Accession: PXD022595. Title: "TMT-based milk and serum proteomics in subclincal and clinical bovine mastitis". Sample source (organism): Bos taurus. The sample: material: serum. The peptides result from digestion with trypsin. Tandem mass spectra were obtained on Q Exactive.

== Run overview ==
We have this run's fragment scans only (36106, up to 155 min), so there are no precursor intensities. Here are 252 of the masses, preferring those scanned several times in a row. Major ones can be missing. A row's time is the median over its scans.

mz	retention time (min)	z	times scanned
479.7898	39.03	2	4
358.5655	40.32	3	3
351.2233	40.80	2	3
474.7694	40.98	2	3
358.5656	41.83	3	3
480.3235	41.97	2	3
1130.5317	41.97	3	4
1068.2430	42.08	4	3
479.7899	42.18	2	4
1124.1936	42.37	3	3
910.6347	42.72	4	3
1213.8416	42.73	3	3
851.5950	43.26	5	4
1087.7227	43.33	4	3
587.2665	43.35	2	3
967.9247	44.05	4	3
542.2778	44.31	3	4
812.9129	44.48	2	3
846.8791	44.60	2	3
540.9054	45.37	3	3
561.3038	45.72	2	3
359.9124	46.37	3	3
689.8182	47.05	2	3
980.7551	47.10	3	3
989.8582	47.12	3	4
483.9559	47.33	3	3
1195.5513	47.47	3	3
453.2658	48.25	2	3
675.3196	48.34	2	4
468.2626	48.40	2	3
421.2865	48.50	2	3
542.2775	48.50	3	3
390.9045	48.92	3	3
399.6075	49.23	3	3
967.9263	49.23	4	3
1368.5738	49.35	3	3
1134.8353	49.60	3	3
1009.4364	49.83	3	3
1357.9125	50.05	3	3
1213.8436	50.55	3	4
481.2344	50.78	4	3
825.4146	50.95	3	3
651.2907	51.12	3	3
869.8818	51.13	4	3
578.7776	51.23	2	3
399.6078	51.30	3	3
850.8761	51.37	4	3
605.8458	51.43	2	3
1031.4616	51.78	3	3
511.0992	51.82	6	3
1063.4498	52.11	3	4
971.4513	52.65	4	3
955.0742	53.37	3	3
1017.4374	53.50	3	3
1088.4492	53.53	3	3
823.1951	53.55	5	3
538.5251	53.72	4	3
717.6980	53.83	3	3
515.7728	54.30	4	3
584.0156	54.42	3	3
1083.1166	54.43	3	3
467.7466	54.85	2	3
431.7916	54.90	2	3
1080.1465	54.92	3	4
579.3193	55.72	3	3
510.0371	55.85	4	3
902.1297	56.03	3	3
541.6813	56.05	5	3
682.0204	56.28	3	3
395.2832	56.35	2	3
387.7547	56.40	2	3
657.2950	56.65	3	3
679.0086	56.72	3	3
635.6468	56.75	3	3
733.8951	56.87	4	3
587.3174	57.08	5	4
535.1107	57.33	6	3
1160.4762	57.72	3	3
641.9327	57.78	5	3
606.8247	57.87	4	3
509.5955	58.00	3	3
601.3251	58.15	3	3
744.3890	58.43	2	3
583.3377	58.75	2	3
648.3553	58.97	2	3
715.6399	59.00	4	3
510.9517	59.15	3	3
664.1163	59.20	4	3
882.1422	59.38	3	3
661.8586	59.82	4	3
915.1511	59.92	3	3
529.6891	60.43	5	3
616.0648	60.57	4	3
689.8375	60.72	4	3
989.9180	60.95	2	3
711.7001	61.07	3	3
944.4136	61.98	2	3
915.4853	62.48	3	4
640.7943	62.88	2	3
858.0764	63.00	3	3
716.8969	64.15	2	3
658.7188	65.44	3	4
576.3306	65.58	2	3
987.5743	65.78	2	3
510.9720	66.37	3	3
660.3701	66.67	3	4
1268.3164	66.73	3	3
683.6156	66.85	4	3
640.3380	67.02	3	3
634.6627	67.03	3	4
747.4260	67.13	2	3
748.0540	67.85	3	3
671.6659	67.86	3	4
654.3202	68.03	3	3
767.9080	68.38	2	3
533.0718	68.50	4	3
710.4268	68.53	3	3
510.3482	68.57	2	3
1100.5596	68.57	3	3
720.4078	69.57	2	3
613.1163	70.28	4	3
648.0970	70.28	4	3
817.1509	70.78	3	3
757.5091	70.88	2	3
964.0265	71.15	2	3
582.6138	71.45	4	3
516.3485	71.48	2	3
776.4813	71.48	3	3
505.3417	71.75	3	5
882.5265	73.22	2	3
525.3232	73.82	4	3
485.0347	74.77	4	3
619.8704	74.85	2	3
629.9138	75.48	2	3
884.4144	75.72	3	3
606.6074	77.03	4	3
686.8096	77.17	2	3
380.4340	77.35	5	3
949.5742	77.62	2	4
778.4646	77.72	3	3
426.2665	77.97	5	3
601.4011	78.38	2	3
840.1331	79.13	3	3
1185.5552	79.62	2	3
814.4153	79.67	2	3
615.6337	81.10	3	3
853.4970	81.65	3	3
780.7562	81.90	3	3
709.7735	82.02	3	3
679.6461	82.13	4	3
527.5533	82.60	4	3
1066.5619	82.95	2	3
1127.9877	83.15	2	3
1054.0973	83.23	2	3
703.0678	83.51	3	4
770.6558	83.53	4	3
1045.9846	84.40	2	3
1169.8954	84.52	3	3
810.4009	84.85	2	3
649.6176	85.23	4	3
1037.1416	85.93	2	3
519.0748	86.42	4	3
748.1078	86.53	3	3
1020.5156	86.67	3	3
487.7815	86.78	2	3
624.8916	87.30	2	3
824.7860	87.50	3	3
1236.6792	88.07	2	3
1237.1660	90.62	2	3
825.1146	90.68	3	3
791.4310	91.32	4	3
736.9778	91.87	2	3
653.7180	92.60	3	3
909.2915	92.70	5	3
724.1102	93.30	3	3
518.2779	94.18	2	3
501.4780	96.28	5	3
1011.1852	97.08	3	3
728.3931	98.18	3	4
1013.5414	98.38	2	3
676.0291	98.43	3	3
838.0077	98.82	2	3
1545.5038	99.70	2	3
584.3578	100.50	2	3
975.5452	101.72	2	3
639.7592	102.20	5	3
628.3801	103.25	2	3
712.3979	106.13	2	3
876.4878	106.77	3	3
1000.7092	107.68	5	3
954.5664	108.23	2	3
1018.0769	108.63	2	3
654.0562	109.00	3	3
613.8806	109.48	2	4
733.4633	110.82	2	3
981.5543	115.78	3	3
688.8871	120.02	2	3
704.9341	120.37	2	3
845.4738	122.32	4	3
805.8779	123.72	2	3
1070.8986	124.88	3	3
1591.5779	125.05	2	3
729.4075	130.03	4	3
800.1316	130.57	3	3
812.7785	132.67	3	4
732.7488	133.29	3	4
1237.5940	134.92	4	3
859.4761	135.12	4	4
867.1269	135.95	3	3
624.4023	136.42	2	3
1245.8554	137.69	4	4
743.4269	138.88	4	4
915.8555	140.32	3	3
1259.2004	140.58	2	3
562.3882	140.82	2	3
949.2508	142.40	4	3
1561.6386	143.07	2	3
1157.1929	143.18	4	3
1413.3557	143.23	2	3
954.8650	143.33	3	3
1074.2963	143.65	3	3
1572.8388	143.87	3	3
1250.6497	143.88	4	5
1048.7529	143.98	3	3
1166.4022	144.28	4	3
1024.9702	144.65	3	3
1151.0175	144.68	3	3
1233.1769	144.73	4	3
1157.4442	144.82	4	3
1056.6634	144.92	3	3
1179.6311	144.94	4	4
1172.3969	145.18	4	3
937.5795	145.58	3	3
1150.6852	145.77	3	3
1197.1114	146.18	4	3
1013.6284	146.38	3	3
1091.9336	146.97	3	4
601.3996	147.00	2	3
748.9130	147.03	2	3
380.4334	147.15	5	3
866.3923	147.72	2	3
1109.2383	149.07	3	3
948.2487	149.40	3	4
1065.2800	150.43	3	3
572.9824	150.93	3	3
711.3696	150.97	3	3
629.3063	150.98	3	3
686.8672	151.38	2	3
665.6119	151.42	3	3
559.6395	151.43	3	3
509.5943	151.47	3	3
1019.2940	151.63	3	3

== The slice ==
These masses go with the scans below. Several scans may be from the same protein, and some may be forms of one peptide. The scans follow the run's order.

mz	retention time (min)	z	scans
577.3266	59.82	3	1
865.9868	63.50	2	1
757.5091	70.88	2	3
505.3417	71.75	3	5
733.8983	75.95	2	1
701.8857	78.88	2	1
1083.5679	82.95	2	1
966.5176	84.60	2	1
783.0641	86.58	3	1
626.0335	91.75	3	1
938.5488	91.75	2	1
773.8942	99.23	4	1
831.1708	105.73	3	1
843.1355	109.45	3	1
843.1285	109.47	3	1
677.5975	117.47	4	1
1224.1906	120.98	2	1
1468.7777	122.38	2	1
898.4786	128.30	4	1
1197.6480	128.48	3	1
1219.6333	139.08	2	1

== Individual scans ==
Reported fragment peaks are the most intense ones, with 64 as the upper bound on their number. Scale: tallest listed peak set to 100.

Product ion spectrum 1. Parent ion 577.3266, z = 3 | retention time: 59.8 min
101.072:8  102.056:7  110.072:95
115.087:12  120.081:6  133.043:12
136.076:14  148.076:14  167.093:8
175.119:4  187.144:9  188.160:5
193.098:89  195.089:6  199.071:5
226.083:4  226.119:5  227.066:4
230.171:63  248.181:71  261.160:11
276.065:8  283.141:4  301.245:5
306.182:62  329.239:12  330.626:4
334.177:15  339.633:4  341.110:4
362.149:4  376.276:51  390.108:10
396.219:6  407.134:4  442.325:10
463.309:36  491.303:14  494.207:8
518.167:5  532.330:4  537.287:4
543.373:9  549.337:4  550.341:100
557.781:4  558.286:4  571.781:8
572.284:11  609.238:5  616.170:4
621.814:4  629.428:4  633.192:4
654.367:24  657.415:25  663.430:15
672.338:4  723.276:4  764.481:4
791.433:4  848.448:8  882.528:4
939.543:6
Candidates:
1. [+229.1629]-VITNPQGHYDK[+229.1629] | 99%
Protein: Complement C1q B chain (C1QB, A0AAA9TM63)
Peak annotations:
101.072:8 [imm(Q)]  102.056:7 [?]  110.072:95 [imm(H)]
115.087:12 [?]  120.081:6 [?]  133.043:12 [?]
136.076:14 [imm(Y)]  148.076:14 [?]  167.093:8 [?]
175.119:4 [?]  187.144:9 [?]  188.160:5 [?]
193.098:89 [?]  195.089:6 [?]  199.071:5 [?]
226.083:4 [?]  226.119:5 [?]  227.066:4 [?]
230.171:63 [whole tag]  248.181:71 [?]  261.160:11 [?]
276.065:8 [?]  283.141:4 [int PQG]  301.245:5 [a(1)]
306.182:62 [?]  329.239:12 [b(1)]  330.626:4 [?]
334.177:15 [?]  339.633:4 [?]  341.110:4 [?]
362.149:4 [?]  376.276:51 [y(1)]  390.108:10 [?]
396.219:6 [y(4)^2]  407.134:4 [?]  442.325:10 [b(2)]
463.309:36 [?]  491.303:14 [y(2)]  494.207:8 [?]
518.167:5 [?]  532.330:4 [?]  537.287:4 [y(7)^2]
543.373:9 [b(3)]  549.337:4 [?]  550.341:100 [?]
557.781:4 [?]  558.286:4 [?]  571.781:8 [?]
572.284:11 [?]  609.238:5 [?]  616.170:4 [?]
621.814:4 [?]  629.428:4 [?]  633.192:4 [?]
654.367:24 [y(3)]  657.415:25 [b(4)]  663.430:15 [?]
672.338:4 [?]  723.276:4 [?]  764.481:4 [?]
791.433:4 [y(4)]  848.448:8 [y(5)]  882.528:4 [b(6)]
939.543:6 [b(7)]

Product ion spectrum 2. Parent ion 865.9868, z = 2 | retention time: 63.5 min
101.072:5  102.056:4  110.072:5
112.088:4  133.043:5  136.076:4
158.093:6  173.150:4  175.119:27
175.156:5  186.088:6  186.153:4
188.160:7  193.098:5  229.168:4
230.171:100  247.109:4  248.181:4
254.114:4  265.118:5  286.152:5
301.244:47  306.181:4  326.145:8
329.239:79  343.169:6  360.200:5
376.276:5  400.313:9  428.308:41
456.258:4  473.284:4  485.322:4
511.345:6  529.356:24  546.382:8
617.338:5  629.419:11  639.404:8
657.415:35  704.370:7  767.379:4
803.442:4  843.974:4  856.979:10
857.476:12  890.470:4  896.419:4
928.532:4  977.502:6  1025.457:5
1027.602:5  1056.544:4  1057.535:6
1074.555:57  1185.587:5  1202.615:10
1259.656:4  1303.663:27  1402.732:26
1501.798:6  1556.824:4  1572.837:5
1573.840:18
Candidates: unknown

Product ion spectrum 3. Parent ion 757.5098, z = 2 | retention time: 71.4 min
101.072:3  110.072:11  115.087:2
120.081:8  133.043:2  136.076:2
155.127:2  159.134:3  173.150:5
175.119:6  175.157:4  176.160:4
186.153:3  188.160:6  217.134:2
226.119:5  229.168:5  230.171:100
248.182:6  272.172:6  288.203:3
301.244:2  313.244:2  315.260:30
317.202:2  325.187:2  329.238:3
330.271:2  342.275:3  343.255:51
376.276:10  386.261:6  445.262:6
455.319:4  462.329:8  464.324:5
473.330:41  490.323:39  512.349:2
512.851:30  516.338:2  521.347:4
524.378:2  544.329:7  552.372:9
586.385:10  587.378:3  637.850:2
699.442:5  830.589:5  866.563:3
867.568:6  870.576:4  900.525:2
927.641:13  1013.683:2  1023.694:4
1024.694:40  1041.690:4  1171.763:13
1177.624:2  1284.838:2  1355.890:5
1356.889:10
Candidates:
1. [+229.1629]-ILNK[+229.1629]NPK[+229.1629] | 80%
Protein: Alkaline phosphatase, tissue-nonspecific isozyme (ALPL, P09487), if the peptide is right
Peak annotations:
101.072:3 [?]  110.072:11 [?]  115.087:2 [?]
120.081:8 [?]  133.043:2 [?]  136.076:2 [?]
155.127:2 [?]  159.134:3 [?]  173.150:5 [?]
175.119:6 [?]  175.157:4 [?]  176.160:4 [?]
186.153:3 [?]  188.160:6 [?]  217.134:2 [?]
226.119:5 [?]  229.168:5 [?]  230.171:100 [whole tag]
248.182:6 [?]  272.172:6 [?]  288.203:3 [?]
301.244:2 [?]  313.244:2 [?]  315.260:30 [a(1)]
317.202:2 [?]  325.187:2 [?]  329.238:3 [?]
330.271:2 [?]  342.275:3 [?]  343.255:51 [b(1)]
376.276:10 [y(1)]  386.261:6 [?]  445.262:6 [?]
455.319:4 [b(4)-18^2]  462.329:8 [?]  464.324:5 [b(4)^2]
473.330:41 [y(2)]  490.323:39 [?]  512.349:2 [b(5)-18^2]
512.851:30 [?]  516.338:2 [?]  521.347:4 [b(5)^2]
524.378:2 [?]  544.329:7 [?]  552.372:9 [b(3)-18]
586.385:10 [y(6)^2]  587.378:3 [y(3)]  637.850:2 [?]
699.442:5 [int LNK[+229.1629]N]  830.589:5 [?]  866.563:3 [?]
867.568:6 [?]  870.576:4 [?]  900.525:2 [?]
927.641:13 [b(4)]  1013.683:2 [?]  1023.694:4 [?]
1024.694:40 [?]  1041.690:4 [b(5)]  1171.763:13 [y(6)]
1177.624:2 [?]  1284.838:2 [?]  1355.890:5 [?]
1356.889:10 [?]

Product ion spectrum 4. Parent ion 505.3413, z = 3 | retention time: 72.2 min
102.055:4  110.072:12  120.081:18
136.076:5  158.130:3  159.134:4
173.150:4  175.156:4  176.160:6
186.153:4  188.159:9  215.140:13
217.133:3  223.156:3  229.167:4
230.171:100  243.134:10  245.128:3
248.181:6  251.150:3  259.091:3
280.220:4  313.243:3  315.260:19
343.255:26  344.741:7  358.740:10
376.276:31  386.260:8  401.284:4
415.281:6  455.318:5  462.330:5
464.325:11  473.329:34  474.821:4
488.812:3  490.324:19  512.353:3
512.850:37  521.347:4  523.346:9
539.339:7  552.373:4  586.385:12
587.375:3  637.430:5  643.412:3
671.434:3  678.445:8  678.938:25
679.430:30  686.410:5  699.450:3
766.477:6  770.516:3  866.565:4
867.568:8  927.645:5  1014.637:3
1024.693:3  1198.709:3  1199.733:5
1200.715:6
Candidates:
1. [+229.1629]-ILNK[+229.1629]NPK[+229.1629] | 90%
Protein: Alkaline phosphatase, tissue-nonspecific isozyme (ALPL, P09487)
Peak annotations:
102.055:4 [?]  110.072:12 [?]  120.081:18 [?]
136.076:5 [?]  158.130:3 [?]  159.134:4 [?]
173.150:4 [?]  175.156:4 [?]  176.160:6 [?]
186.153:4 [?]  188.159:9 [?]  215.140:13 [?]
217.133:3 [?]  223.156:3 [?]  229.167:4 [?]
230.171:100 [whole tag]  243.134:10 [?]  245.128:3 [?]
248.181:6 [?]  251.150:3 [?]  259.091:3 [?]
280.220:4 [?]  313.243:3 [?]  315.260:19 [a(1)]
343.255:26 [b(1)]  344.741:7 [?]  358.740:10 [?]
376.276:31 [y(1)]  386.260:8 [?]  401.284:4 [?]
415.281:6 [?]  455.318:5 [b(4)-18^2]  462.330:5 [?]
464.325:11 [b(4)^2]  473.329:34 [y(2)]  474.821:4 [?]
488.812:3 [?]  490.324:19 [?]  512.353:3 [?]
512.850:37 [?]  521.347:4 [b(5)^2]  523.346:9 [?]
539.339:7 [?]  552.373:4 [b(3)-18]  586.385:12 [y(6)^2]
587.375:3 [y(3)]  637.430:5 [?]  643.412:3 [?]
671.434:3 [?]  678.445:8 [?]  678.938:25 [?]
679.430:30 [?]  686.410:5 [?]  699.450:3 [?]
766.477:6 [?]  770.516:3 [?]  866.565:4 [?]
867.568:8 [?]  927.645:5 [b(4)]  1014.637:3 [?]
1024.693:3 [?]  1198.709:3 [?]  1199.733:5 [?]
1200.715:6 [?]

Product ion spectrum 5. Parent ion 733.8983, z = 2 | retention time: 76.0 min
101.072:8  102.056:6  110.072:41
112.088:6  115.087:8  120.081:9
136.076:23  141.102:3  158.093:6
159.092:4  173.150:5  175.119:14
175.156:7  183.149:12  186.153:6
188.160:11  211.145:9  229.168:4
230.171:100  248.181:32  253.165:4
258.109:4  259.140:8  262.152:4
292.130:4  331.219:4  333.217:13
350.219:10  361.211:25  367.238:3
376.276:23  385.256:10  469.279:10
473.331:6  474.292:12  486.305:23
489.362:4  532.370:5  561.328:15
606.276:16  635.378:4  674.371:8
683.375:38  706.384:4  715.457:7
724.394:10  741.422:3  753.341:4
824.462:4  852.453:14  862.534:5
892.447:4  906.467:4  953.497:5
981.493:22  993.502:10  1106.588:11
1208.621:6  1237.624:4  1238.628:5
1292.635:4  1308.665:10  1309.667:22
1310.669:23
Candidates:
1. [+229.1629]-MLSYQEPLRT | 99%
Protein: Coagulation factor XIII B chain (F13B, Q2TBQ1)
Peak annotations:
101.072:8 [imm(Q)]  102.056:6 [y(1)-18]  110.072:41 [?]
112.088:6 [imm(R-17)]  115.087:8 [?]  120.081:9 [?]
136.076:23 [imm(Y)]  141.102:3 [?]  158.093:6 [?]
159.092:4 [?]  173.150:5 [?]  175.119:14 [?]
175.156:7 [?]  183.149:12 [?]  186.153:6 [?]
188.160:11 [?]  211.145:9 [?]  229.168:4 [?]
230.171:100 [whole tag]  248.181:32 [?]  253.165:4 [?]
258.109:4 [?]  259.140:8 [y(2)-17]  262.152:4 [?]
292.130:4 [?]  331.219:4 [?]  333.217:13 [a(1)]
350.219:10 [?]  361.211:25 [b(1)]  367.238:3 [?]
376.276:23 [?]  385.256:10 [?]  469.279:10 [y(4)-17]
473.331:6 [?]  474.292:12 [b(2)]  486.305:23 [y(4)]
489.362:4 [?]  532.370:5 [?]  561.328:15 [b(3)]
606.276:16 [?]  635.378:4 [?]  674.371:8 [b(9)^2]
683.375:38 [?]  706.384:4 [b(4)-18]  715.457:7 [?]
724.394:10 [b(4)]  741.422:3 [?]  753.341:4 [?]
824.462:4 [?]  852.453:14 [b(5)]  862.534:5 [?]
892.447:4 [?]  906.467:4 [y(7)]  953.497:5 [a(6)]
981.493:22 [b(6)]  993.502:10 [y(8)]  1106.588:11 [y(9)]
1208.621:6 [?]  1237.624:4 [?]  1238.628:5 [?]
1292.635:4 [?]  1308.665:10 [?]  1309.667:22 [?]
1310.669:23 [?]

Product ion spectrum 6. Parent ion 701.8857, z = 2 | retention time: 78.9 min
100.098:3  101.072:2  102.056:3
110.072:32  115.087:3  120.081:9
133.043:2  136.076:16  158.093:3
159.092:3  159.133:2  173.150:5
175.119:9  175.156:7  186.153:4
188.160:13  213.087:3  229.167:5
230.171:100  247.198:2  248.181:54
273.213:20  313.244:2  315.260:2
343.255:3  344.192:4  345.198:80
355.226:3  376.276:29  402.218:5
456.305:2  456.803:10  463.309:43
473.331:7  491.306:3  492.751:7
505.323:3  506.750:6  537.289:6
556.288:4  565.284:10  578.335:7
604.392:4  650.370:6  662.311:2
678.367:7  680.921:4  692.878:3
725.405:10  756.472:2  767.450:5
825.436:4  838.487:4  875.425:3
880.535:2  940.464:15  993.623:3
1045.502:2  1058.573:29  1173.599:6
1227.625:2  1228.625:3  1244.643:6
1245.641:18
Candidates:
1. [+229.1629]-N[+0.9840]GYIFDSK[+229.1629] | 99%
Protein: Coagulation factor XIII B chain (F13B, Q2TBQ1)
Peak annotations:
100.098:3 [?]  101.072:2 [?]  102.056:3 [?]
110.072:32 [?]  115.087:3 [?]  120.081:9 [imm(F)]
133.043:2 [?]  136.076:16 [imm(Y)]  158.093:3 [?]
159.092:3 [?]  159.133:2 [?]  173.150:5 [?]
175.119:9 [?]  175.156:7 [?]  186.153:4 [?]
188.160:13 [?]  213.087:3 [?]  229.167:5 [?]
230.171:100 [whole tag]  247.198:2 [?]  248.181:54 [?]
273.213:20 [?]  313.244:2 [?]  315.260:2 [?]
343.255:3 [?]  344.192:4 [?]  345.198:80 [b(1)]
355.226:3 [?]  376.276:29 [y(1)]  402.218:5 [b(2)]
456.305:2 [?]  456.803:10 [?]  463.309:43 [y(2)]
473.331:7 [?]  491.306:3 [?]  492.751:7 [?]
505.323:3 [?]  506.750:6 [?]  537.289:6 [a(3)]
556.288:4 [?]  565.284:10 [b(3)]  578.335:7 [y(3)]
604.392:4 [?]  650.370:6 [a(4)]  662.311:2 [?]
678.367:7 [b(4)]  680.921:4 [?]  692.878:3 [precursor-18^2]
725.405:10 [y(4)]  756.472:2 [?]  767.450:5 [?]
825.436:4 [b(5)]  838.487:4 [y(5)]  875.425:3 [?]
880.535:2 [?]  940.464:15 [b(6)]  993.623:3 [?]
1045.502:2 [?]  1058.573:29 [y(7)]  1173.599:6 [?]
1227.625:2 [?]  1228.625:3 [?]  1244.643:6 [?]
1245.641:18 [?]

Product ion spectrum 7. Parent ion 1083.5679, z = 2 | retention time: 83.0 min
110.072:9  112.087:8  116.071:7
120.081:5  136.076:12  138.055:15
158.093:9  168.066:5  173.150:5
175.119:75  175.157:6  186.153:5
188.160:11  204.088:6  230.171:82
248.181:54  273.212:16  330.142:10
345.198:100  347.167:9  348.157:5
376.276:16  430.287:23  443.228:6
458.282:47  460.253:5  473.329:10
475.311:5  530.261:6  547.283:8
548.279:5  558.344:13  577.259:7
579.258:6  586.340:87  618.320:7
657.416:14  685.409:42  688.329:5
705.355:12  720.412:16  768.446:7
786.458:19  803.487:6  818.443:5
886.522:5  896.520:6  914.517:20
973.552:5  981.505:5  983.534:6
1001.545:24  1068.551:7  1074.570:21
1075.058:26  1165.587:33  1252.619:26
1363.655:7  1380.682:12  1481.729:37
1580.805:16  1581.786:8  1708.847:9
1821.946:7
Candidates:
1. [+229.1629]-DLQM[+15.9949]IQSLSSLSASLGDR | 99%
Protein: Immunoglobulin V-set domain-containing protein (A0A3Q1MHM9)
Peak annotations:
110.072:9 [?]  112.087:8 [imm(R-17)]  116.071:7 [?]
120.081:5 [?]  136.076:12 [?]  138.055:15 [?]
158.093:9 [y(1)-17]  168.066:5 [?]  173.150:5 [?]
175.119:75 [y(1)]  175.157:6 [?]  186.153:5 [?]
188.160:11 [?]  204.088:6 [?]  230.171:82 [whole tag]
248.181:54 [?]  273.212:16 [?]  330.142:10 [y(3)-17]
345.198:100 [b(1)]  347.167:9 [y(3)]  348.157:5 [?]
376.276:16 [?]  430.287:23 [a(2)]  443.228:6 [y(4)-17]
458.282:47 [b(2)]  460.253:5 [y(4)]  473.329:10 [?]
475.311:5 [?]  530.261:6 [y(5)-17]  547.283:8 [y(5)]
548.279:5 [?]  558.344:13 [a(3)]  577.259:7 [?]
579.258:6 [?]  586.340:87 [b(3)]  618.320:7 [y(6)]
657.416:14 [?]  685.409:42 [?]  688.329:5 [y(7)-17]
705.355:12 [y(7)]  720.412:16 [?]  768.446:7 [?]
786.458:19 [?]  803.487:6 [?]  818.443:5 [y(8)]
886.522:5 [?]  896.520:6 [?]  914.517:20 [?]
973.552:5 [?]  981.505:5 [?]  983.534:6 [?]
1001.545:24 [?]  1068.551:7 [?]  1074.570:21 [precursor-18^2]
1075.058:26 [precursor-17^2]  1165.587:33 [?]  1252.619:26 [?]
1363.655:7 [?]  1380.682:12 [?]  1481.729:37 [?]
1580.805:16 [y(15)]  1581.786:8 [?]  1708.847:9 [y(16)]
1821.946:7 [y(17)]

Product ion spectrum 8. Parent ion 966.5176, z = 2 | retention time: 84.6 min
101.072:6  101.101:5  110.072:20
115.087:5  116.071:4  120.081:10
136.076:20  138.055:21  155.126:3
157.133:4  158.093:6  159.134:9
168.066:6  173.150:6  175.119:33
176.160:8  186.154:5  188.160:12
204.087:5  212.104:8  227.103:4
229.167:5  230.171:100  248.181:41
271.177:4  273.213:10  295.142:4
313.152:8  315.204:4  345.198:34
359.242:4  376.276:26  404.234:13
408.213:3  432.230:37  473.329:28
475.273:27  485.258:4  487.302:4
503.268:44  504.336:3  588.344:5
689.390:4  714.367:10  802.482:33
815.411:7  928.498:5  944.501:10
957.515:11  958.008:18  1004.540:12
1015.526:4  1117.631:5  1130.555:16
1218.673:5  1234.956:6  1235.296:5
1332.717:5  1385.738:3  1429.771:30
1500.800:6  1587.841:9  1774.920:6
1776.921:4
Candidates:
1. [+229.1629]-DSAPNTLSDLTTQALR | 99%
Protein: Pantetheinase (VNN1, Q58CQ9)
Peak annotations:
101.072:6 [imm(Q)]  101.101:5 [?]  110.072:20 [?]
115.087:5 [?]  116.071:4 [?]  120.081:10 [?]
136.076:20 [?]  138.055:21 [?]  155.126:3 [?]
157.133:4 [?]  158.093:6 [y(1)-17]  159.134:9 [?]
168.066:6 [?]  173.150:6 [?]  175.119:33 [y(1)]
176.160:8 [?]  186.154:5 [?]  188.160:12 [?]
204.087:5 [?]  212.104:8 [int PN]  227.103:4 [?]
229.167:5 [?]  230.171:100 [whole tag]  248.181:41 [?]
271.177:4 [y(2)-17]  273.213:10 [?]  295.142:4 [int PNT-18]
313.152:8 [int PNT]  315.204:4 [?]  345.198:34 [b(1)]
359.242:4 [y(3)]  376.276:26 [?]  404.234:13 [a(2)]
408.213:3 [?]  432.230:37 [b(2)]  473.329:28 [?]
475.273:27 [a(3)]  485.258:4 [b(3)-18]  487.302:4 [y(4)]
503.268:44 [b(3)]  504.336:3 [?]  588.344:5 [y(5)]
689.390:4 [y(6)]  714.367:10 [b(5)]  802.482:33 [y(7)]
815.411:7 [b(6)]  928.498:5 [b(7)]  944.501:10 [?]
957.515:11 [precursor-18^2]  958.008:18 [precursor-17^2]  1004.540:12 [y(9)]
1015.526:4 [b(8)]  1117.631:5 [y(10)]  1130.555:16 [b(9)]
1218.673:5 [y(11)]  1234.956:6 [?]  1235.296:5 [?]
1332.717:5 [y(12)]  1385.738:3 [?]  1429.771:30 [y(13)]
1500.800:6 [y(14)]  1587.841:9 [y(15)]  1774.920:6 [?]
1776.921:4 [?]

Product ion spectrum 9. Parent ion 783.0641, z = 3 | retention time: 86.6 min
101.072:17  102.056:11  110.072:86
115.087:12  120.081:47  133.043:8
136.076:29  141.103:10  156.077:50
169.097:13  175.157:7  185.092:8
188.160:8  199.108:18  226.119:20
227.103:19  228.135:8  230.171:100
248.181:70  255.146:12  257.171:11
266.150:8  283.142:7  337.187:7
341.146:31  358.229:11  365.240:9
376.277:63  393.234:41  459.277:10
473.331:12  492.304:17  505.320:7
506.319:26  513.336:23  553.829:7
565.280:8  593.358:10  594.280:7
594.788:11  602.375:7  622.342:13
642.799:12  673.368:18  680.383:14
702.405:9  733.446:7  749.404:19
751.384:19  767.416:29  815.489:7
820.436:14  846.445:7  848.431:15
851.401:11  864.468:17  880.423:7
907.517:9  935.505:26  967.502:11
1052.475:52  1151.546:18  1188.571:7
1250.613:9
Candidates:
1. [+229.1629]-QTYEEGDVVQFFC[+57.0215]HK[+229.1629] with an M+2 precursor | 99%
Protein: Coagulation factor XIII B chain (F13B, Q2TBQ1)
Peak annotations:
101.072:17 [imm(Q)]  102.056:11 [imm(E)]  110.072:86 [imm(H)]
115.087:12 [?]  120.081:47 [imm(F)]  133.043:8 [imm(C(cam))]
136.076:29 [imm(Y)]  141.103:10 [?]  156.077:50 [?]
169.097:13 [?]  175.157:7 [?]  185.092:8 [?]
188.160:8 [?]  199.108:18 [?]  226.119:20 [?]
227.103:19 [?]  228.135:8 [?]  230.171:100 [whole tag]
248.181:70 [?]  255.146:12 [?]  257.171:11 [y(2)^2]
266.150:8 [?]  283.142:7 [?]  337.187:7 [y(3)^2]
341.146:31 [?]  358.229:11 [b(1)]  365.240:9 [?]
376.277:63 [y(1)]  393.234:41 [?]  459.277:10 [b(2)]
473.331:12 [?]  492.304:17 [?]  505.320:7 [?]
506.319:26 [?]  513.336:23 [y(2)]  553.829:7 [?]
565.280:8 [?]  593.358:10 [?]  594.280:7 [?]
594.788:11 [?]  602.375:7 [?]  622.342:13 [b(3)]
642.799:12 [?]  673.368:18 [y(3)]  680.383:14 [?]
702.405:9 [?]  733.446:7 [?]  749.404:19 [?]
751.384:19 [b(4)]  767.416:29 [?]  815.489:7 [?]
820.436:14 [y(4)]  846.445:7 [?]  848.431:15 [?]
851.401:11 [?]  864.468:17 [?]  880.423:7 [b(5)]
907.517:9 [?]  935.505:26 [?]  967.502:11 [y(5)]
1052.475:52 [b(7)]  1151.546:18 [b(8)]  1188.571:7 [?]
1250.613:9 [b(9)]

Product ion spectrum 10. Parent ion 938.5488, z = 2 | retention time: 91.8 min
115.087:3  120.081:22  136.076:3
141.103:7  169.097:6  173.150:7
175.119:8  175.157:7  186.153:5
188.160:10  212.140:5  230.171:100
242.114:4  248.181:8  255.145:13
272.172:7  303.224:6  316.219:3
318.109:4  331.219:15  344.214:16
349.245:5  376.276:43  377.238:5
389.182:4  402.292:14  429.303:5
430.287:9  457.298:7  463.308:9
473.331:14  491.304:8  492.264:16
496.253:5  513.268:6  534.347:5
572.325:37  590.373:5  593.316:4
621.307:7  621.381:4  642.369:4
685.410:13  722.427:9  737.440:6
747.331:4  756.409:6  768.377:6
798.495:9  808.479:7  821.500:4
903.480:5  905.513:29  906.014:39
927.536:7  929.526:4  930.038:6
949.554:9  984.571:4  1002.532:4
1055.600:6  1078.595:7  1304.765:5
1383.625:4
Candidates:
1. [+229.1629]-NLDLLEGAVTSASK[+229.1629] | 99%
Protein: Pantetheinase (VNN1, Q58CQ9)
Peak annotations:
115.087:3 [?]  120.081:22 [?]  136.076:3 [?]
141.103:7 [?]  169.097:6 [?]  173.150:7 [?]
175.119:8 [?]  175.157:7 [?]  186.153:5 [?]
188.160:10 [?]  212.140:5 [?]  230.171:100 [whole tag]
242.114:4 [?]  248.181:8 [?]  255.145:13 [?]
272.172:7 [?]  303.224:6 [?]  316.219:3 [a(1)]
318.109:4 [?]  331.219:15 [?]  344.214:16 [b(1)]
349.245:5 [?]  376.276:43 [y(1)]  377.238:5 [?]
389.182:4 [?]  402.292:14 [?]  429.303:5 [a(2)]
430.287:9 [?]  457.298:7 [b(2)]  463.308:9 [y(2)]
473.331:14 [?]  491.304:8 [?]  492.264:16 [?]
496.253:5 [?]  513.268:6 [?]  534.347:5 [y(3)]
572.325:37 [b(3)]  590.373:5 [?]  593.316:4 [?]
621.307:7 [?]  621.381:4 [y(4)]  642.369:4 [?]
685.410:13 [b(4)]  722.427:9 [y(5)]  737.440:6 [?]
747.331:4 [?]  756.409:6 [?]  768.377:6 [?]
798.495:9 [b(5)]  808.479:7 [?]  821.500:4 [y(6)]
903.480:5 [?]  905.513:29 [?]  906.014:39 [?]
927.536:7 [b(6)]  929.526:4 [?]  930.038:6 [precursor-17^2]
949.554:9 [y(8)]  984.571:4 [?]  1002.532:4 [?]
1055.600:6 [b(8)]  1078.595:7 [y(9)]  1304.765:5 [y(11)]
1383.625:4 [?]

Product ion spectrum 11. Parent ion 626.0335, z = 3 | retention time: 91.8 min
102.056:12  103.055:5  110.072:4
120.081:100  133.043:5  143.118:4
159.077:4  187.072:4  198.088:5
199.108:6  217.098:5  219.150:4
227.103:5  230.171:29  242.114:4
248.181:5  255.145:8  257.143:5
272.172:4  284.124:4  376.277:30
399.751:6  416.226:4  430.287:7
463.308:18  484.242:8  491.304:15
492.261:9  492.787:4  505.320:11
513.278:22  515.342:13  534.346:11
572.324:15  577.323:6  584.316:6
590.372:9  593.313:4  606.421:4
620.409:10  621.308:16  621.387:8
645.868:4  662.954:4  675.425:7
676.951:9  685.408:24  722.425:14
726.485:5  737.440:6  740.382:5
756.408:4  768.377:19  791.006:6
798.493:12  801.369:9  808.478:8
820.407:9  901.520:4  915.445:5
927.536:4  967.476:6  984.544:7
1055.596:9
The same neutral mass as scan 10, in a different charge state and at about the same time. The peaks in common include that scan's b(4), b(5), b(6), b(8), y(1), y(2), y(3) and y(5).
Candidates:
1. [+229.1629]-NLDLLEGAVTSASK[+229.1629] | 99%
Protein: Pantetheinase (VNN1, Q58CQ9)
Peak annotations:
102.056:12 [imm(E)]  103.055:5 [?]  110.072:4 [?]
120.081:100 [?]  133.043:5 [?]  143.118:4 [?]
159.077:4 [?]  187.072:4 [?]  198.088:5 [?]
199.108:6 [?]  217.098:5 [?]  219.150:4 [?]
227.103:5 [?]  230.171:29 [whole tag]  242.114:4 [?]
248.181:5 [?]  255.145:8 [?]  257.143:5 [?]
272.172:4 [?]  284.124:4 [?]  376.277:30 [y(1)]
399.751:6 [?]  416.226:4 [?]  430.287:7 [?]
463.308:18 [y(2)]  484.242:8 [?]  491.304:15 [?]
492.261:9 [?]  492.787:4 [?]  505.320:11 [?]
513.278:22 [?]  515.342:13 [?]  534.346:11 [y(3)]
572.324:15 [b(3)]  577.323:6 [?]  584.316:6 [?]
590.372:9 [?]  593.313:4 [?]  606.421:4 [?]
620.409:10 [?]  621.308:16 [?]  621.387:8 [?]
645.868:4 [?]  662.954:4 [?]  675.425:7 [?]
676.951:9 [?]  685.408:24 [b(4)]  722.425:14 [y(5)]
726.485:5 [?]  737.440:6 [?]  740.382:5 [?]
756.408:4 [?]  768.377:19 [?]  791.006:6 [?]
798.493:12 [b(5)]  801.369:9 [?]  808.478:8 [?]
820.407:9 [?]  901.520:4 [?]  915.445:5 [?]
927.536:4 [b(6)]  967.476:6 [?]  984.544:7 [?]
1055.596:9 [b(8)]
Likely interfering peptide: [+229.1629]-FDEFFSAGC[+57.0215]APGSPR/3 at m/z 625.30, with y(2) 272.172 | y(4) 416.226 | y(5) 513.278 | y(6) 584.316 | b(3) 621.308 | b(4) 768.377 | y(8) 801.369 | b(5) 915.445

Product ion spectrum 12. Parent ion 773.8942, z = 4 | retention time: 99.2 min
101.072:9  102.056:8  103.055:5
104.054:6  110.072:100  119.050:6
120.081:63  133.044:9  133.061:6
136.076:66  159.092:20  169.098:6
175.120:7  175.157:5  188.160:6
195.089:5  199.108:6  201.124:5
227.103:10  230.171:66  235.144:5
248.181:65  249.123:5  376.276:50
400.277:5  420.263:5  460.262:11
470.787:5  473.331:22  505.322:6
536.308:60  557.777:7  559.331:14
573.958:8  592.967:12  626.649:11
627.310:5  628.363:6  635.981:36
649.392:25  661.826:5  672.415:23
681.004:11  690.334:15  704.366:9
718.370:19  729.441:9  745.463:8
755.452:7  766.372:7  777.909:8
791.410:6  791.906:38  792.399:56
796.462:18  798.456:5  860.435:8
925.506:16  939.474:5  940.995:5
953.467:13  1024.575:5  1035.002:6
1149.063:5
Candidates:
1. [+229.1629]-WNFDNRPYIFHGEYVEFLC[+57.0215]K[+229.1629] | 99%
Protein: Coagulation factor XIII B chain (F13B, Q2TBQ1)
Peak annotations:
101.072:9 [?]  102.056:8 [imm(E)]  103.055:5 [?]
104.054:6 [?]  110.072:100 [imm(H)]  119.050:6 [?]
120.081:63 [imm(F)]  133.044:9 [imm(C(cam))]  133.061:6 [?]
136.076:66 [imm(Y)]  159.092:20 [imm(W)]  169.098:6 [?]
175.120:7 [?]  175.157:5 [?]  188.160:6 [?]
195.089:5 [int HG]  199.108:6 [?]  201.124:5 [?]
227.103:10 [?]  230.171:66 [whole tag]  235.144:5 [?]
248.181:65 [?]  249.123:5 [?]  376.276:50 [y(1)]
400.277:5 [?]  420.263:5 [?]  460.262:11 [?]
470.787:5 [?]  473.331:22 [?]  505.322:6 [?]
536.308:60 [y(2)]  557.777:7 [?]  559.331:14 [?]
573.958:8 [b(11)^3]  592.967:12 [b(12)^3]  626.649:11 [?]
627.310:5 [?]  628.363:6 [?]  635.981:36 [b(13)^3]
649.392:25 [y(3)]  661.826:5 [b(8)^2]  672.415:23 [?]
681.004:11 [?]  690.334:15 [b(14)^3]  704.366:9 [?]
718.370:19 [b(9)^2]  729.441:9 [?]  745.463:8 [?]
755.452:7 [?]  766.372:7 [b(16)^3]  777.909:8 [?]
791.410:6 [?]  791.906:38 [b(10)^2]  792.399:56 [?]
796.462:18 [y(4)]  798.456:5 [?]  860.435:8 [b(11)^2]
925.506:16 [y(5)]  939.474:5 [?]  940.995:5 [?]
953.467:13 [b(13)^2]  1024.575:5 [y(6)]  1035.002:6 [b(14)^2]
1149.063:5 [b(16)^2]

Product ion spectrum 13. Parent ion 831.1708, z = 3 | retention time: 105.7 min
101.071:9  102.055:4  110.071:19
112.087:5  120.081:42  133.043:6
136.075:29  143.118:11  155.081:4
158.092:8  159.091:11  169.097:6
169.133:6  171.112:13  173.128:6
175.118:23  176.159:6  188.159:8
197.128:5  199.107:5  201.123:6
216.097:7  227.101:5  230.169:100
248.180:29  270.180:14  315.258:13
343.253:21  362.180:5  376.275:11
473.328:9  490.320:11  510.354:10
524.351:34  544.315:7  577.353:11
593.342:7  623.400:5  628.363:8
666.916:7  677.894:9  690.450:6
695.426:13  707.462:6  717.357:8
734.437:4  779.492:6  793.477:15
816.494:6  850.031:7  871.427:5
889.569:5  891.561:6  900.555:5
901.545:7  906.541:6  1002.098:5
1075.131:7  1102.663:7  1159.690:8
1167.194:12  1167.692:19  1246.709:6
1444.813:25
Candidates:
1. [+229.1629]-LFSLK[+229.1629]PTSGPVLTVTLFGR | 99%
Protein: Pantetheinase (VNN1, Q58CQ9)
Peak annotations:
101.071:9 [?]  102.055:4 [?]  110.071:19 [?]
112.087:5 [imm(R-17)]  120.081:42 [imm(F)]  133.043:6 [?]
136.075:29 [?]  143.118:11 [?]  155.081:4 [int GP]
158.092:8 [y(1)-17]  159.091:11 [?]  169.097:6 [?]
169.133:6 [int PV-28]  171.112:13 [int PT-28]  173.128:6 [int SL-28]
175.118:23 [y(1)]  176.159:6 [?]  188.159:8 [?]
197.128:5 [int PV]  199.107:5 [int PT]  201.123:6 [int SL]
216.097:7 [?]  227.101:5 [?]  230.169:100 [whole tag]
248.180:29 [?]  270.180:14 [?]  315.258:13 [a(1)]
343.253:21 [b(1)]  362.180:5 [y(3)-17]  376.275:11 [?]
473.328:9 [?]  490.320:11 [b(2)]  510.354:10 [?]
524.351:34 [b(5)^2]  544.315:7 [?]  577.353:11 [b(3)]
593.342:7 [y(5)]  623.400:5 [b(7)^2]  628.363:8 [?]
666.916:7 [b(8)^2]  677.894:9 [?]  690.450:6 [?]
695.426:13 [b(9)^2]  707.462:6 [?]  717.357:8 [?]
734.437:4 [?]  779.492:6 [?]  793.477:15 [?]
816.494:6 [?]  850.031:7 [b(12)^2]  871.427:5 [?]
889.569:5 [?]  891.561:6 [?]  900.555:5 [b(13)^2]
901.545:7 [y(15)^2]  906.541:6 [y(8)]  1002.098:5 [?]
1075.131:7 [y(18)^2]  1102.663:7 [y(10)]  1159.690:8 [y(11)]
1167.194:12 [?]  1167.692:19 [?]  1246.709:6 [y(12)]
1444.813:25 [y(14)]

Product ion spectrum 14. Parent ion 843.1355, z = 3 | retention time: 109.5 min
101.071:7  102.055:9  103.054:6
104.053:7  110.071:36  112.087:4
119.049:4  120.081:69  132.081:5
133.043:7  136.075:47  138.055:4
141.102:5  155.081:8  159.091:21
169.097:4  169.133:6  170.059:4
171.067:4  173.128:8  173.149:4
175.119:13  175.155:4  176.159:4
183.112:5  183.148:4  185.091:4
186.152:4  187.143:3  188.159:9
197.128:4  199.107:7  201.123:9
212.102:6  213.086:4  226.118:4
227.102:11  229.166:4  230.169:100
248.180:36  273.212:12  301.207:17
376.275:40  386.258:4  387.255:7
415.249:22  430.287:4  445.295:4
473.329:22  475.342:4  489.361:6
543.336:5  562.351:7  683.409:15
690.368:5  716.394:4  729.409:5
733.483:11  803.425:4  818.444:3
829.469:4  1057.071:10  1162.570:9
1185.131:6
Candidates:
1. [+229.1629]-ANPGFSMLDFLSERPFLK[+229.1629] | 99%
Protein: Adipocyte plasma membrane-associated protein (APMAP, Q3T0E5)
Peak annotations:
101.071:7 [?]  102.055:9 [imm(E)]  103.054:6 [?]
104.053:7 [imm(M)]  110.071:36 [?]  112.087:4 [imm(R-17)]
119.049:4 [?]  120.081:69 [imm(F)]  132.081:5 [?]
133.043:7 [?]  136.075:47 [?]  138.055:4 [?]
141.102:5 [?]  155.081:8 [?]  159.091:21 [?]
169.097:4 [?]  169.133:6 [?]  170.059:4 [?]
171.067:4 [?]  173.128:8 [?]  173.149:4 [?]
175.119:13 [?]  175.155:4 [?]  176.159:4 [?]
183.112:5 [?]  183.148:4 [?]  185.091:4 [?]
186.152:4 [?]  187.143:3 [?]  188.159:9 [?]
197.128:4 [?]  199.107:7 [?]  201.123:9 [?]
212.102:6 [?]  213.086:4 [?]  226.118:4 [?]
227.102:11 [?]  229.166:4 [?]  230.169:100 [whole tag]
248.180:36 [?]  273.212:12 [a(1)]  301.207:17 [b(1)]
376.275:40 [y(1)]  386.258:4 [?]  387.255:7 [a(2)]
415.249:22 [b(2)]  430.287:4 [?]  445.295:4 [y(5)^2]
473.329:22 [?]  475.342:4 [?]  489.361:6 [y(2)]
543.336:5 [?]  562.351:7 [?]  683.409:15 [y(9)^2]
690.368:5 [?]  716.394:4 [b(5)]  729.409:5 [?]
733.483:11 [y(4)]  803.425:4 [b(6)]  818.444:3 [?]
829.469:4 [?]  1057.071:10 [y(16)^2]  1162.570:9 [b(9)]
1185.131:6 [?]

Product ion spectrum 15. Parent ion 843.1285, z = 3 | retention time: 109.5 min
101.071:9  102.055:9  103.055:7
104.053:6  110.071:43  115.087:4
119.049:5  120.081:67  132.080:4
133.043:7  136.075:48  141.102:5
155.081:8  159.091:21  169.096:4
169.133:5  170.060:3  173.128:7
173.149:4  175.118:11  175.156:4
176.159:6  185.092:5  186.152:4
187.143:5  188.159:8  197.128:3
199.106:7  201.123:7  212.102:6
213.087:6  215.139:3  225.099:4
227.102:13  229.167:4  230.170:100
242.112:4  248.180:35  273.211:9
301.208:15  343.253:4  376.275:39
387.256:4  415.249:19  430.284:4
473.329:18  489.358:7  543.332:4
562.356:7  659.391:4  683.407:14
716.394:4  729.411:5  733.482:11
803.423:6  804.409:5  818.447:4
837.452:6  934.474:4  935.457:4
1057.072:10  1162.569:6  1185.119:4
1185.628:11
Same precursor as scan 14 and at about the same time. The peaks in common include that scan's b(5), b(6), b(9), y(1), y(2), y(4), y(9)^2 and y(16)^2.
Candidates:
1. [+229.1629]-ANPGFSMLDFLSERPFLK[+229.1629] | 99%
Protein: Adipocyte plasma membrane-associated protein (APMAP, Q3T0E5)
Peak annotations:
101.071:9 [?]  102.055:9 [imm(E)]  103.055:7 [?]
104.053:6 [imm(M)]  110.071:43 [?]  115.087:4 [?]
119.049:5 [?]  120.081:67 [imm(F)]  132.080:4 [?]
133.043:7 [?]  136.075:48 [?]  141.102:5 [?]
155.081:8 [?]  159.091:21 [?]  169.096:4 [?]
169.133:5 [?]  170.060:3 [?]  173.128:7 [?]
173.149:4 [?]  175.118:11 [?]  175.156:4 [?]
176.159:6 [?]  185.092:5 [?]  186.152:4 [?]
187.143:5 [?]  188.159:8 [?]  197.128:3 [?]
199.106:7 [?]  201.123:7 [?]  212.102:6 [?]
213.087:6 [?]  215.139:3 [?]  225.099:4 [?]
227.102:13 [?]  229.167:4 [?]  230.170:100 [whole tag]
242.112:4 [?]  248.180:35 [?]  273.211:9 [a(1)]
301.208:15 [b(1)]  343.253:4 [?]  376.275:39 [y(1)]
387.256:4 [a(2)]  415.249:19 [b(2)]  430.284:4 [?]
473.329:18 [?]  489.358:7 [y(2)]  543.332:4 [?]
562.356:7 [?]  659.391:4 [?]  683.407:14 [y(9)^2]
716.394:4 [b(5)]  729.411:5 [?]  733.482:11 [y(4)]
803.423:6 [b(6)]  804.409:5 [?]  818.447:4 [?]
837.452:6 [precursor-17^3]  934.474:4 [b(7)]  935.457:4 [?]
1057.072:10 [y(16)^2]  1162.569:6 [b(9)]  1185.119:4 [?]
1185.628:11 [?]

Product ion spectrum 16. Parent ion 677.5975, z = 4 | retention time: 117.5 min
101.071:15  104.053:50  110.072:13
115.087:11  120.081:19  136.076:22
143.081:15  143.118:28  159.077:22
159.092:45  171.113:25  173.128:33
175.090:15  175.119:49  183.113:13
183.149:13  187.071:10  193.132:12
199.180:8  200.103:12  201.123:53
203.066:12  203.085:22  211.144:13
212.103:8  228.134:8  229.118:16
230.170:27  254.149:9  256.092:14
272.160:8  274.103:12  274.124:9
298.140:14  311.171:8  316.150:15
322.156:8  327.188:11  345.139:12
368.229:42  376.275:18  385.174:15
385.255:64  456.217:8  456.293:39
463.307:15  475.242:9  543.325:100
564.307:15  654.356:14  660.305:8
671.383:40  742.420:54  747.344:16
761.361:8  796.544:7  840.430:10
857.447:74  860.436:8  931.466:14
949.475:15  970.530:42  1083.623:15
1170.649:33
Candidates:
1. VAGTWYSLAMAASDISLLDAQSAPLR | 99%
Protein: Beta-lactoglobulin (LGB, P02754)
Peak annotations:
101.071:15 [imm(Q)]  104.053:50 [imm(M)]  110.072:13 [?]
115.087:11 [int AA-28]  120.081:19 [?]  136.076:22 [imm(Y)]
143.081:15 [int AA]  143.118:28 [a(2)]  159.077:22 [int GT]
159.092:45 [imm(W)]  171.113:25 [b(2)]  173.128:33 [int SL-28]
175.090:15 [int AM-28]  175.119:49 [y(1)]  183.113:13 [int SL-18]
183.149:13 [int PL-28]  187.071:10 [int DA]  193.132:12 [y(3)^2]
199.180:8 [?]  200.103:12 [int AQ]  201.123:53 [int SL]
203.066:12 [int SD]  203.085:22 [int AM]  211.144:13 [int PL]
212.103:8 [?]  228.134:8 [b(3)]  229.118:16 [int DI]
230.170:27 [?]  254.149:9 [int SLA-18]  256.092:14 [int ASD-18]
272.160:8 [int SLA]  274.103:12 [int ASD]  274.124:9 [int AMA]
298.140:14 [int SDI-18]  311.171:8 [b(4)-18]  316.150:15 [int SDI]
322.156:8 [?]  327.188:11 [y(6)-18^2]  345.139:12 [int AASD]
368.229:42 [y(3)-17]  376.275:18 [?]  385.174:15 [?]
385.255:64 [y(3)]  456.217:8 [?]  456.293:39 [y(4)]
463.307:15 [?]  475.242:9 [?]  543.325:100 [y(5)]
564.307:15 [?]  654.356:14 [y(6)-17]  660.305:8 [?]
671.383:40 [y(6)]  742.420:54 [y(7)]  747.344:16 [b(7)-18]
761.361:8 [?]  796.544:7 [?]  840.430:10 [?]
857.447:74 [y(8)]  860.436:8 [b(8)-18]  931.466:14 [b(9)-18]
949.475:15 [b(9)]  970.530:42 [y(9)]  1083.623:15 [y(10)]
1170.649:33 [y(11)]

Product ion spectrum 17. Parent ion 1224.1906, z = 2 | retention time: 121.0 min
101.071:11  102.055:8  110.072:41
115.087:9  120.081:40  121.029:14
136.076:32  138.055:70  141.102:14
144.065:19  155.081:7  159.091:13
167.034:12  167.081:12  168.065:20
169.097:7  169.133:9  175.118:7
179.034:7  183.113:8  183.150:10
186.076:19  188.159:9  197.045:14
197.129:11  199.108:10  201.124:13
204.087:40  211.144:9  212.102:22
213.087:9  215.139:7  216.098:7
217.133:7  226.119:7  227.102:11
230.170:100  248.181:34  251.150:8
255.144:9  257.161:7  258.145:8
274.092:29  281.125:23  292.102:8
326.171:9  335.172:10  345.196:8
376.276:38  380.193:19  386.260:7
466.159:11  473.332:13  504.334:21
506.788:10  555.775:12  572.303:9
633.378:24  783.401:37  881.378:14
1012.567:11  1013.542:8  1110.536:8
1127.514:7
Candidates: no reliable match

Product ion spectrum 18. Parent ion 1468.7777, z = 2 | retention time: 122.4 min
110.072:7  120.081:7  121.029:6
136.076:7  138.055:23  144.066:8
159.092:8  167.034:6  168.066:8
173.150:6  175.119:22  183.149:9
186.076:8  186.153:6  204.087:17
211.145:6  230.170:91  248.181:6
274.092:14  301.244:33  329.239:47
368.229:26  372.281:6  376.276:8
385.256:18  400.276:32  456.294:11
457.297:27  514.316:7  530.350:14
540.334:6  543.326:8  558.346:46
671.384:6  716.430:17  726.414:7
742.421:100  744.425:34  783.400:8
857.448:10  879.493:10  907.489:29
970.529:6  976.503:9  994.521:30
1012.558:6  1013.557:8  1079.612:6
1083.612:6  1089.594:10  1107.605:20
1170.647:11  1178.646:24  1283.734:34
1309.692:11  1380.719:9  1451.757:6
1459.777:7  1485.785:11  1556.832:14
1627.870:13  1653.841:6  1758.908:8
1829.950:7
Against scan 16, this peptide measures about 229.18 Da heavier. Recurring here: scan 16's y(4), y(5), y(6), y(7), y(8), y(9), y(10) and y(11). Moved by the same mass: that scan's b(9) to 1178.646.
Candidates:
1. [+229.1629]-VAGTWYSLAMAASDISLLDAQSAPLR | 99%
Protein: Beta-lactoglobulin (LGB, P02754)
Peak annotations:
110.072:7 [?]  120.081:7 [?]  121.029:6 [?]
136.076:7 [imm(Y)]  138.055:23 [?]  144.066:8 [?]
159.092:8 [imm(W)]  167.034:6 [?]  168.066:8 [?]
173.150:6 [?]  175.119:22 [y(1)]  183.149:9 [int PL-28]
186.076:8 [?]  186.153:6 [?]  204.087:17 [?]
211.145:6 [int PL]  230.170:91 [whole tag]  248.181:6 [?]
274.092:14 [?]  301.244:33 [a(1)]  329.239:47 [b(1)]
368.229:26 [y(3)-17]  372.281:6 [a(2)]  376.276:8 [?]
385.256:18 [y(3)]  400.276:32 [b(2)]  456.294:11 [y(4)]
457.297:27 [b(3)]  514.316:7 [?]  530.350:14 [a(4)]
540.334:6 [b(4)-18]  543.326:8 [y(5)]  558.346:46 [b(4)]
671.384:6 [y(6)]  716.430:17 [a(5)]  726.414:7 [b(5)-18]
742.421:100 [y(7)]  744.425:34 [b(5)]  783.400:8 [?]
857.448:10 [y(8)]  879.493:10 [a(6)]  907.489:29 [b(6)]
970.529:6 [y(9)]  976.503:9 [b(7)-18]  994.521:30 [b(7)]
1012.558:6 [?]  1013.557:8 [?]  1079.612:6 [a(8)]
1083.612:6 [y(10)]  1089.594:10 [b(8)-18]  1107.605:20 [b(8)]
1170.647:11 [y(11)]  1178.646:24 [b(9)]  1283.734:34 [y(12)]
1309.692:11 [b(10)]  1380.719:9 [b(11)]  1451.757:6 [b(12)]
1459.777:7 [precursor-18^2]  1485.785:11 [y(14)]  1556.832:14 [y(15)]
1627.870:13 [y(16)]  1653.841:6 [?]  1758.908:8 [y(17)]
1829.950:7 [y(18)]

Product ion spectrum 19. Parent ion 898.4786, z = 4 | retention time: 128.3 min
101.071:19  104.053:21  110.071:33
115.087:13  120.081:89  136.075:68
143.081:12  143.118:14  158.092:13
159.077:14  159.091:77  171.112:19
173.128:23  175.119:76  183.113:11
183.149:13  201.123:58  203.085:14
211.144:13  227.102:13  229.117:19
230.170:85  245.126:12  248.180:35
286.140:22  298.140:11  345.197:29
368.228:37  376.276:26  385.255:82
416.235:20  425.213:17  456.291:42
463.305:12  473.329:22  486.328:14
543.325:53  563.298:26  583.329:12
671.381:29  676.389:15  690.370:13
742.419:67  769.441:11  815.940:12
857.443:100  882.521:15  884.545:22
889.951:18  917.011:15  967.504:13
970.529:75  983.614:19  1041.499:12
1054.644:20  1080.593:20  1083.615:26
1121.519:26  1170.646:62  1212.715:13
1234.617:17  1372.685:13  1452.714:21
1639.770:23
Relative to scan 18, this peptide measures about 654.34 Da heavier. Shared peaks include scan 18's y(4), y(5), y(6), y(7), y(8), y(9), y(10) and y(11). Moved by the same mass: that scan's b(2) to 1054.644 (b(8) here), b(4) to 1212.715 (b(10) here).
Candidates:
1. GLDIQK[+229.1629]VAGTWYSLAMAASDISLLDAQSAPLR | 99%
Protein: Beta-lactoglobulin (LGB, P02754)
Peak annotations:
101.071:19 [imm(Q)]  104.053:21 [imm(M)]  110.071:33 [?]
115.087:13 [int AA-28]  120.081:89 [?]  136.075:68 [imm(Y)]
143.081:12 [int AA]  143.118:14 [a(2)]  158.092:13 [y(1)-17]
159.077:14 [int GT]  159.091:77 [imm(W)]  171.112:19 [b(2)]
173.128:23 [int SL-28]  175.119:76 [y(1)]  183.113:11 [int SL-18]
183.149:13 [int PL-28]  201.123:58 [int SL]  203.085:14 [int AM]
211.144:13 [int PL]  227.102:13 [?]  229.117:19 [int LD]
230.170:85 [whole tag]  245.126:12 [?]  248.180:35 [?]
286.140:22 [b(3)]  298.140:11 [?]  345.197:29 [?]
368.228:37 [y(3)-17]  376.276:26 [?]  385.255:82 [y(3)]
416.235:20 [?]  425.213:17 [?]  456.291:42 [y(4)]
463.305:12 [?]  473.329:22 [?]  486.328:14 [?]
543.325:53 [y(5)]  563.298:26 [?]  583.329:12 [?]
671.381:29 [y(6)]  676.389:15 [?]  690.370:13 [?]
742.419:67 [y(7)]  769.441:11 [?]  815.940:12 [b(13)-18^2]
857.443:100 [y(8)]  882.521:15 [?]  884.545:22 [b(6)]
889.951:18 [?]  917.011:15 [b(15)^2]  967.504:13 [?]
970.529:75 [y(9)]  983.614:19 [b(7)]  1041.499:12 [?]
1054.644:20 [b(8)]  1080.593:20 [?]  1083.615:26 [y(10)]
1121.519:26 [?]  1170.646:62 [y(11)]  1212.715:13 [b(10)]
1234.617:17 [?]  1372.685:13 [?]  1452.714:21 [?]
1639.770:23 [?]

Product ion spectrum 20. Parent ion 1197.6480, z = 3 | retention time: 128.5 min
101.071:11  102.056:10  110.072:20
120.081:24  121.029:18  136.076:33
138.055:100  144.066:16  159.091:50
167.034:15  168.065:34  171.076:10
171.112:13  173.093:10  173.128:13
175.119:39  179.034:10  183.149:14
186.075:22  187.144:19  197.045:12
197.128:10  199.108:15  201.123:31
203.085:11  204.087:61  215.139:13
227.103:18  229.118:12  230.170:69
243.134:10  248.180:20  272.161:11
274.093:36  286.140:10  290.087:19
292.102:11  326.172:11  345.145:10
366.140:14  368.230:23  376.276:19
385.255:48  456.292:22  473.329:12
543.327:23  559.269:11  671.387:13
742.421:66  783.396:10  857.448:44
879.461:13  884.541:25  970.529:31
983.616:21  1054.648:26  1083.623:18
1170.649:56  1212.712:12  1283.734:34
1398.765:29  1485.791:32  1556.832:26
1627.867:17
The same neutral mass as scan 19, at another charge and at about the same time. Shared peaks include scan 19's y(4), y(5), y(6), y(7), y(8), y(9), y(10) and y(11).
Candidates:
1. GLDIQK[+229.1629]VAGTWYSLAMAASDISLLDAQSAPLR | 99%
Protein: Beta-lactoglobulin (LGB, P02754)
Peak annotations:
101.071:11 [imm(Q)]  102.056:10 [?]  110.072:20 [?]
120.081:24 [?]  121.029:18 [?]  136.076:33 [imm(Y)]
138.055:100 [?]  144.066:16 [?]  159.091:50 [imm(W)]
167.034:15 [?]  168.065:34 [?]  171.076:10 [?]
171.112:13 [b(2)]  173.093:10 [?]  173.128:13 [int SL-28]
175.119:39 [y(1)]  179.034:10 [?]  183.149:14 [?]
186.075:22 [?]  187.144:19 [?]  197.045:12 [?]
197.128:10 [?]  199.108:15 [?]  201.123:31 [int SL]
203.085:11 [int AM]  204.087:61 [?]  215.139:13 [?]
227.103:18 [?]  229.118:12 [int LD]  230.170:69 [whole tag]
243.134:10 [?]  248.180:20 [?]  272.161:11 [int SLA]
274.093:36 [?]  286.140:10 [b(3)]  290.087:19 [?]
292.102:11 [?]  326.172:11 [?]  345.145:10 [?]
366.140:14 [?]  368.230:23 [y(3)-17]  376.276:19 [?]
385.255:48 [y(3)]  456.292:22 [y(4)]  473.329:12 [?]
543.327:23 [y(5)]  559.269:11 [?]  671.387:13 [y(6)]
742.421:66 [y(7)]  783.396:10 [?]  857.448:44 [y(8)]
879.461:13 [?]  884.541:25 [b(6)]  970.529:31 [y(9)]
983.616:21 [b(7)]  1054.648:26 [b(8)]  1083.623:18 [y(10)]
1170.649:56 [y(11)]  1212.712:12 [b(10)]  1283.734:34 [y(12)]
1398.765:29 [y(13)]  1485.791:32 [y(14)]  1556.832:26 [y(15)]
1627.867:17 [y(16)]

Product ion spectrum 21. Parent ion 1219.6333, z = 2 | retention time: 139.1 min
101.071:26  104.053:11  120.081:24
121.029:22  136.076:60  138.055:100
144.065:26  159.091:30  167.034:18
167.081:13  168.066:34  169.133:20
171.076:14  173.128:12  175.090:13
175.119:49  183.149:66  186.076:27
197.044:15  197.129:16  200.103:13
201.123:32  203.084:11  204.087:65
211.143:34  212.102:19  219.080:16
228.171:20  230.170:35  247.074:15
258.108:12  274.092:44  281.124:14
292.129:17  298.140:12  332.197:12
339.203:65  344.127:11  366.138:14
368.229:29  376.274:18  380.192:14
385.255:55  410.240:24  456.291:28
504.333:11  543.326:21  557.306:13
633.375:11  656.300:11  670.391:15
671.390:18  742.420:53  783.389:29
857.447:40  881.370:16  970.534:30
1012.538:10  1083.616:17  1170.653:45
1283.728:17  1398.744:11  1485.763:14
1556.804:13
Against scan 16, this peptide measures about 269.11 Da lighter. The peaks in common include scan 16's y(4), y(5), y(6), y(7), y(8), y(9), y(10) and y(11).
Candidates:
1. [+229.1629]-YSLAM[+15.9949]AASDISLLDAQSAPLR | 90%
Protein: Beta-lactoglobulin (LGB, P02754)
Peak annotations:
101.071:26 [imm(Q)]  104.053:11 [imm(M)]  120.081:24 [?]
121.029:22 [?]  136.076:60 [imm(Y)]  138.055:100 [?]
144.065:26 [?]  159.091:30 [?]  167.034:18 [?]
167.081:13 [?]  168.066:34 [?]  169.133:20 [?]
171.076:14 [?]  173.128:12 [?]  175.090:13 [?]
175.119:49 [y(1)]  183.149:66 [?]  186.076:27 [?]
197.044:15 [?]  197.129:16 [?]  200.103:13 [?]
201.123:32 [?]  203.084:11 [?]  204.087:65 [?]
211.143:34 [?]  212.102:19 [?]  219.080:16 [?]
228.171:20 [?]  230.170:35 [whole tag]  247.074:15 [?]
258.108:12 [?]  274.092:44 [?]  281.124:14 [?]
292.129:17 [?]  298.140:12 [?]  332.197:12 [?]
339.203:65 [?]  344.127:11 [?]  366.138:14 [?]
368.229:29 [y(3)-17]  376.274:18 [?]  380.192:14 [?]
385.255:55 [y(3)]  410.240:24 [?]  456.291:28 [y(4)]
504.333:11 [?]  543.326:21 [y(5)]  557.306:13 [?]
633.375:11 [y(12)-18^2]  656.300:11 [?]  670.391:15 [?]
671.390:18 [y(6)]  742.420:53 [y(7)]  783.389:29 [?]
857.447:40 [y(8)]  881.370:16 [?]  970.534:30 [y(9)]
1012.538:10 [?]  1083.616:17 [y(10)]  1170.653:45 [y(11)]
1283.728:17 [y(12)]  1398.744:11 [y(13)]  1485.763:14 [y(14)]
1556.804:13 [y(15)]

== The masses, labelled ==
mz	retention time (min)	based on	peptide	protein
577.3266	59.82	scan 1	[+229.1629]-VITNPQGHYDK[+229.1629]	C1QB
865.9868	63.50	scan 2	no label	-
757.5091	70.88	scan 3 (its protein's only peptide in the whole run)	[+229.1629]-ILNK[+229.1629]NPK[+229.1629] (uncertain)	ALPL, if the peptide is right (rests on one peptide)
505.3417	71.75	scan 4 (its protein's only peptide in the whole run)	[+229.1629]-ILNK[+229.1629]NPK[+229.1629]	ALPL (rests on one peptide)
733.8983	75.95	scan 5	[+229.1629]-MLSYQEPLRT	F13B
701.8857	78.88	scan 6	[+229.1629]-N[+0.9840]GYIFDSK[+229.1629]	F13B
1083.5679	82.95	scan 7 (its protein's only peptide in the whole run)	[+229.1629]-DLQM[+15.9949]IQSLSSLSASLGDR	Immunoglobulin V-set domain-containing protein (A0A3Q1MHM9) (rests on one peptide)
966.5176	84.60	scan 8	[+229.1629]-DSAPNTLSDLTTQALR	VNN1
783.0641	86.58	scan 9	[+229.1629]-QTYEEGDVVQFFC[+57.0215]HK[+229.1629] with an M+2 precursor	F13B
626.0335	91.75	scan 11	[+229.1629]-NLDLLEGAVTSASK[+229.1629]	VNN1
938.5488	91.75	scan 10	[+229.1629]-NLDLLEGAVTSASK[+229.1629]	VNN1
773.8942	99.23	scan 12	[+229.1629]-WNFDNRPYIFHGEYVEFLC[+57.0215]K[+229.1629]	F13B
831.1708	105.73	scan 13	[+229.1629]-LFSLK[+229.1629]PTSGPVLTVTLFGR	VNN1
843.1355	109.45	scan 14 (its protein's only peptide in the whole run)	[+229.1629]-ANPGFSMLDFLSERPFLK[+229.1629]	APMAP (rests on one peptide)
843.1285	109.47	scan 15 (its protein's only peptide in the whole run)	[+229.1629]-ANPGFSMLDFLSERPFLK[+229.1629]	APMAP (rests on one peptide)
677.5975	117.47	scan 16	VAGTWYSLAMAASDISLLDAQSAPLR	LGB
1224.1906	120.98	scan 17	no label	-
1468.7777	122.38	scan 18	[+229.1629]-VAGTWYSLAMAASDISLLDAQSAPLR	LGB
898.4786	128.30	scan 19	GLDIQK[+229.1629]VAGTWYSLAMAASDISLLDAQSAPLR	LGB
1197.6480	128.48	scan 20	GLDIQK[+229.1629]VAGTWYSLAMAASDISLLDAQSAPLR	LGB
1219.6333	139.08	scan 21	[+229.1629]-YSLAM[+15.9949]AASDISLLDAQSAPLR	LGB

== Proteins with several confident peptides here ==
- Scans 5, 6, 9 and 12: 4 peptides of Coagulation factor XIII B chain (F13B, Q2TBQ1). These scans cover residues 98-105, 229-243, 598-617 and 652-661 of its 661 residues.
- Scans 8, 10, 11 and 13: 3 peptides of Pantetheinase (VNN1, Q58CQ9). These scans cover residues 57-70, 461-479 and 484-499 of its 510 residues.
- Scans 16, 18, 19, 20 and 21: 3 peptides of Beta-lactoglobulin (LGB, P02754). These scans cover residues 25-56 of its 178 residues.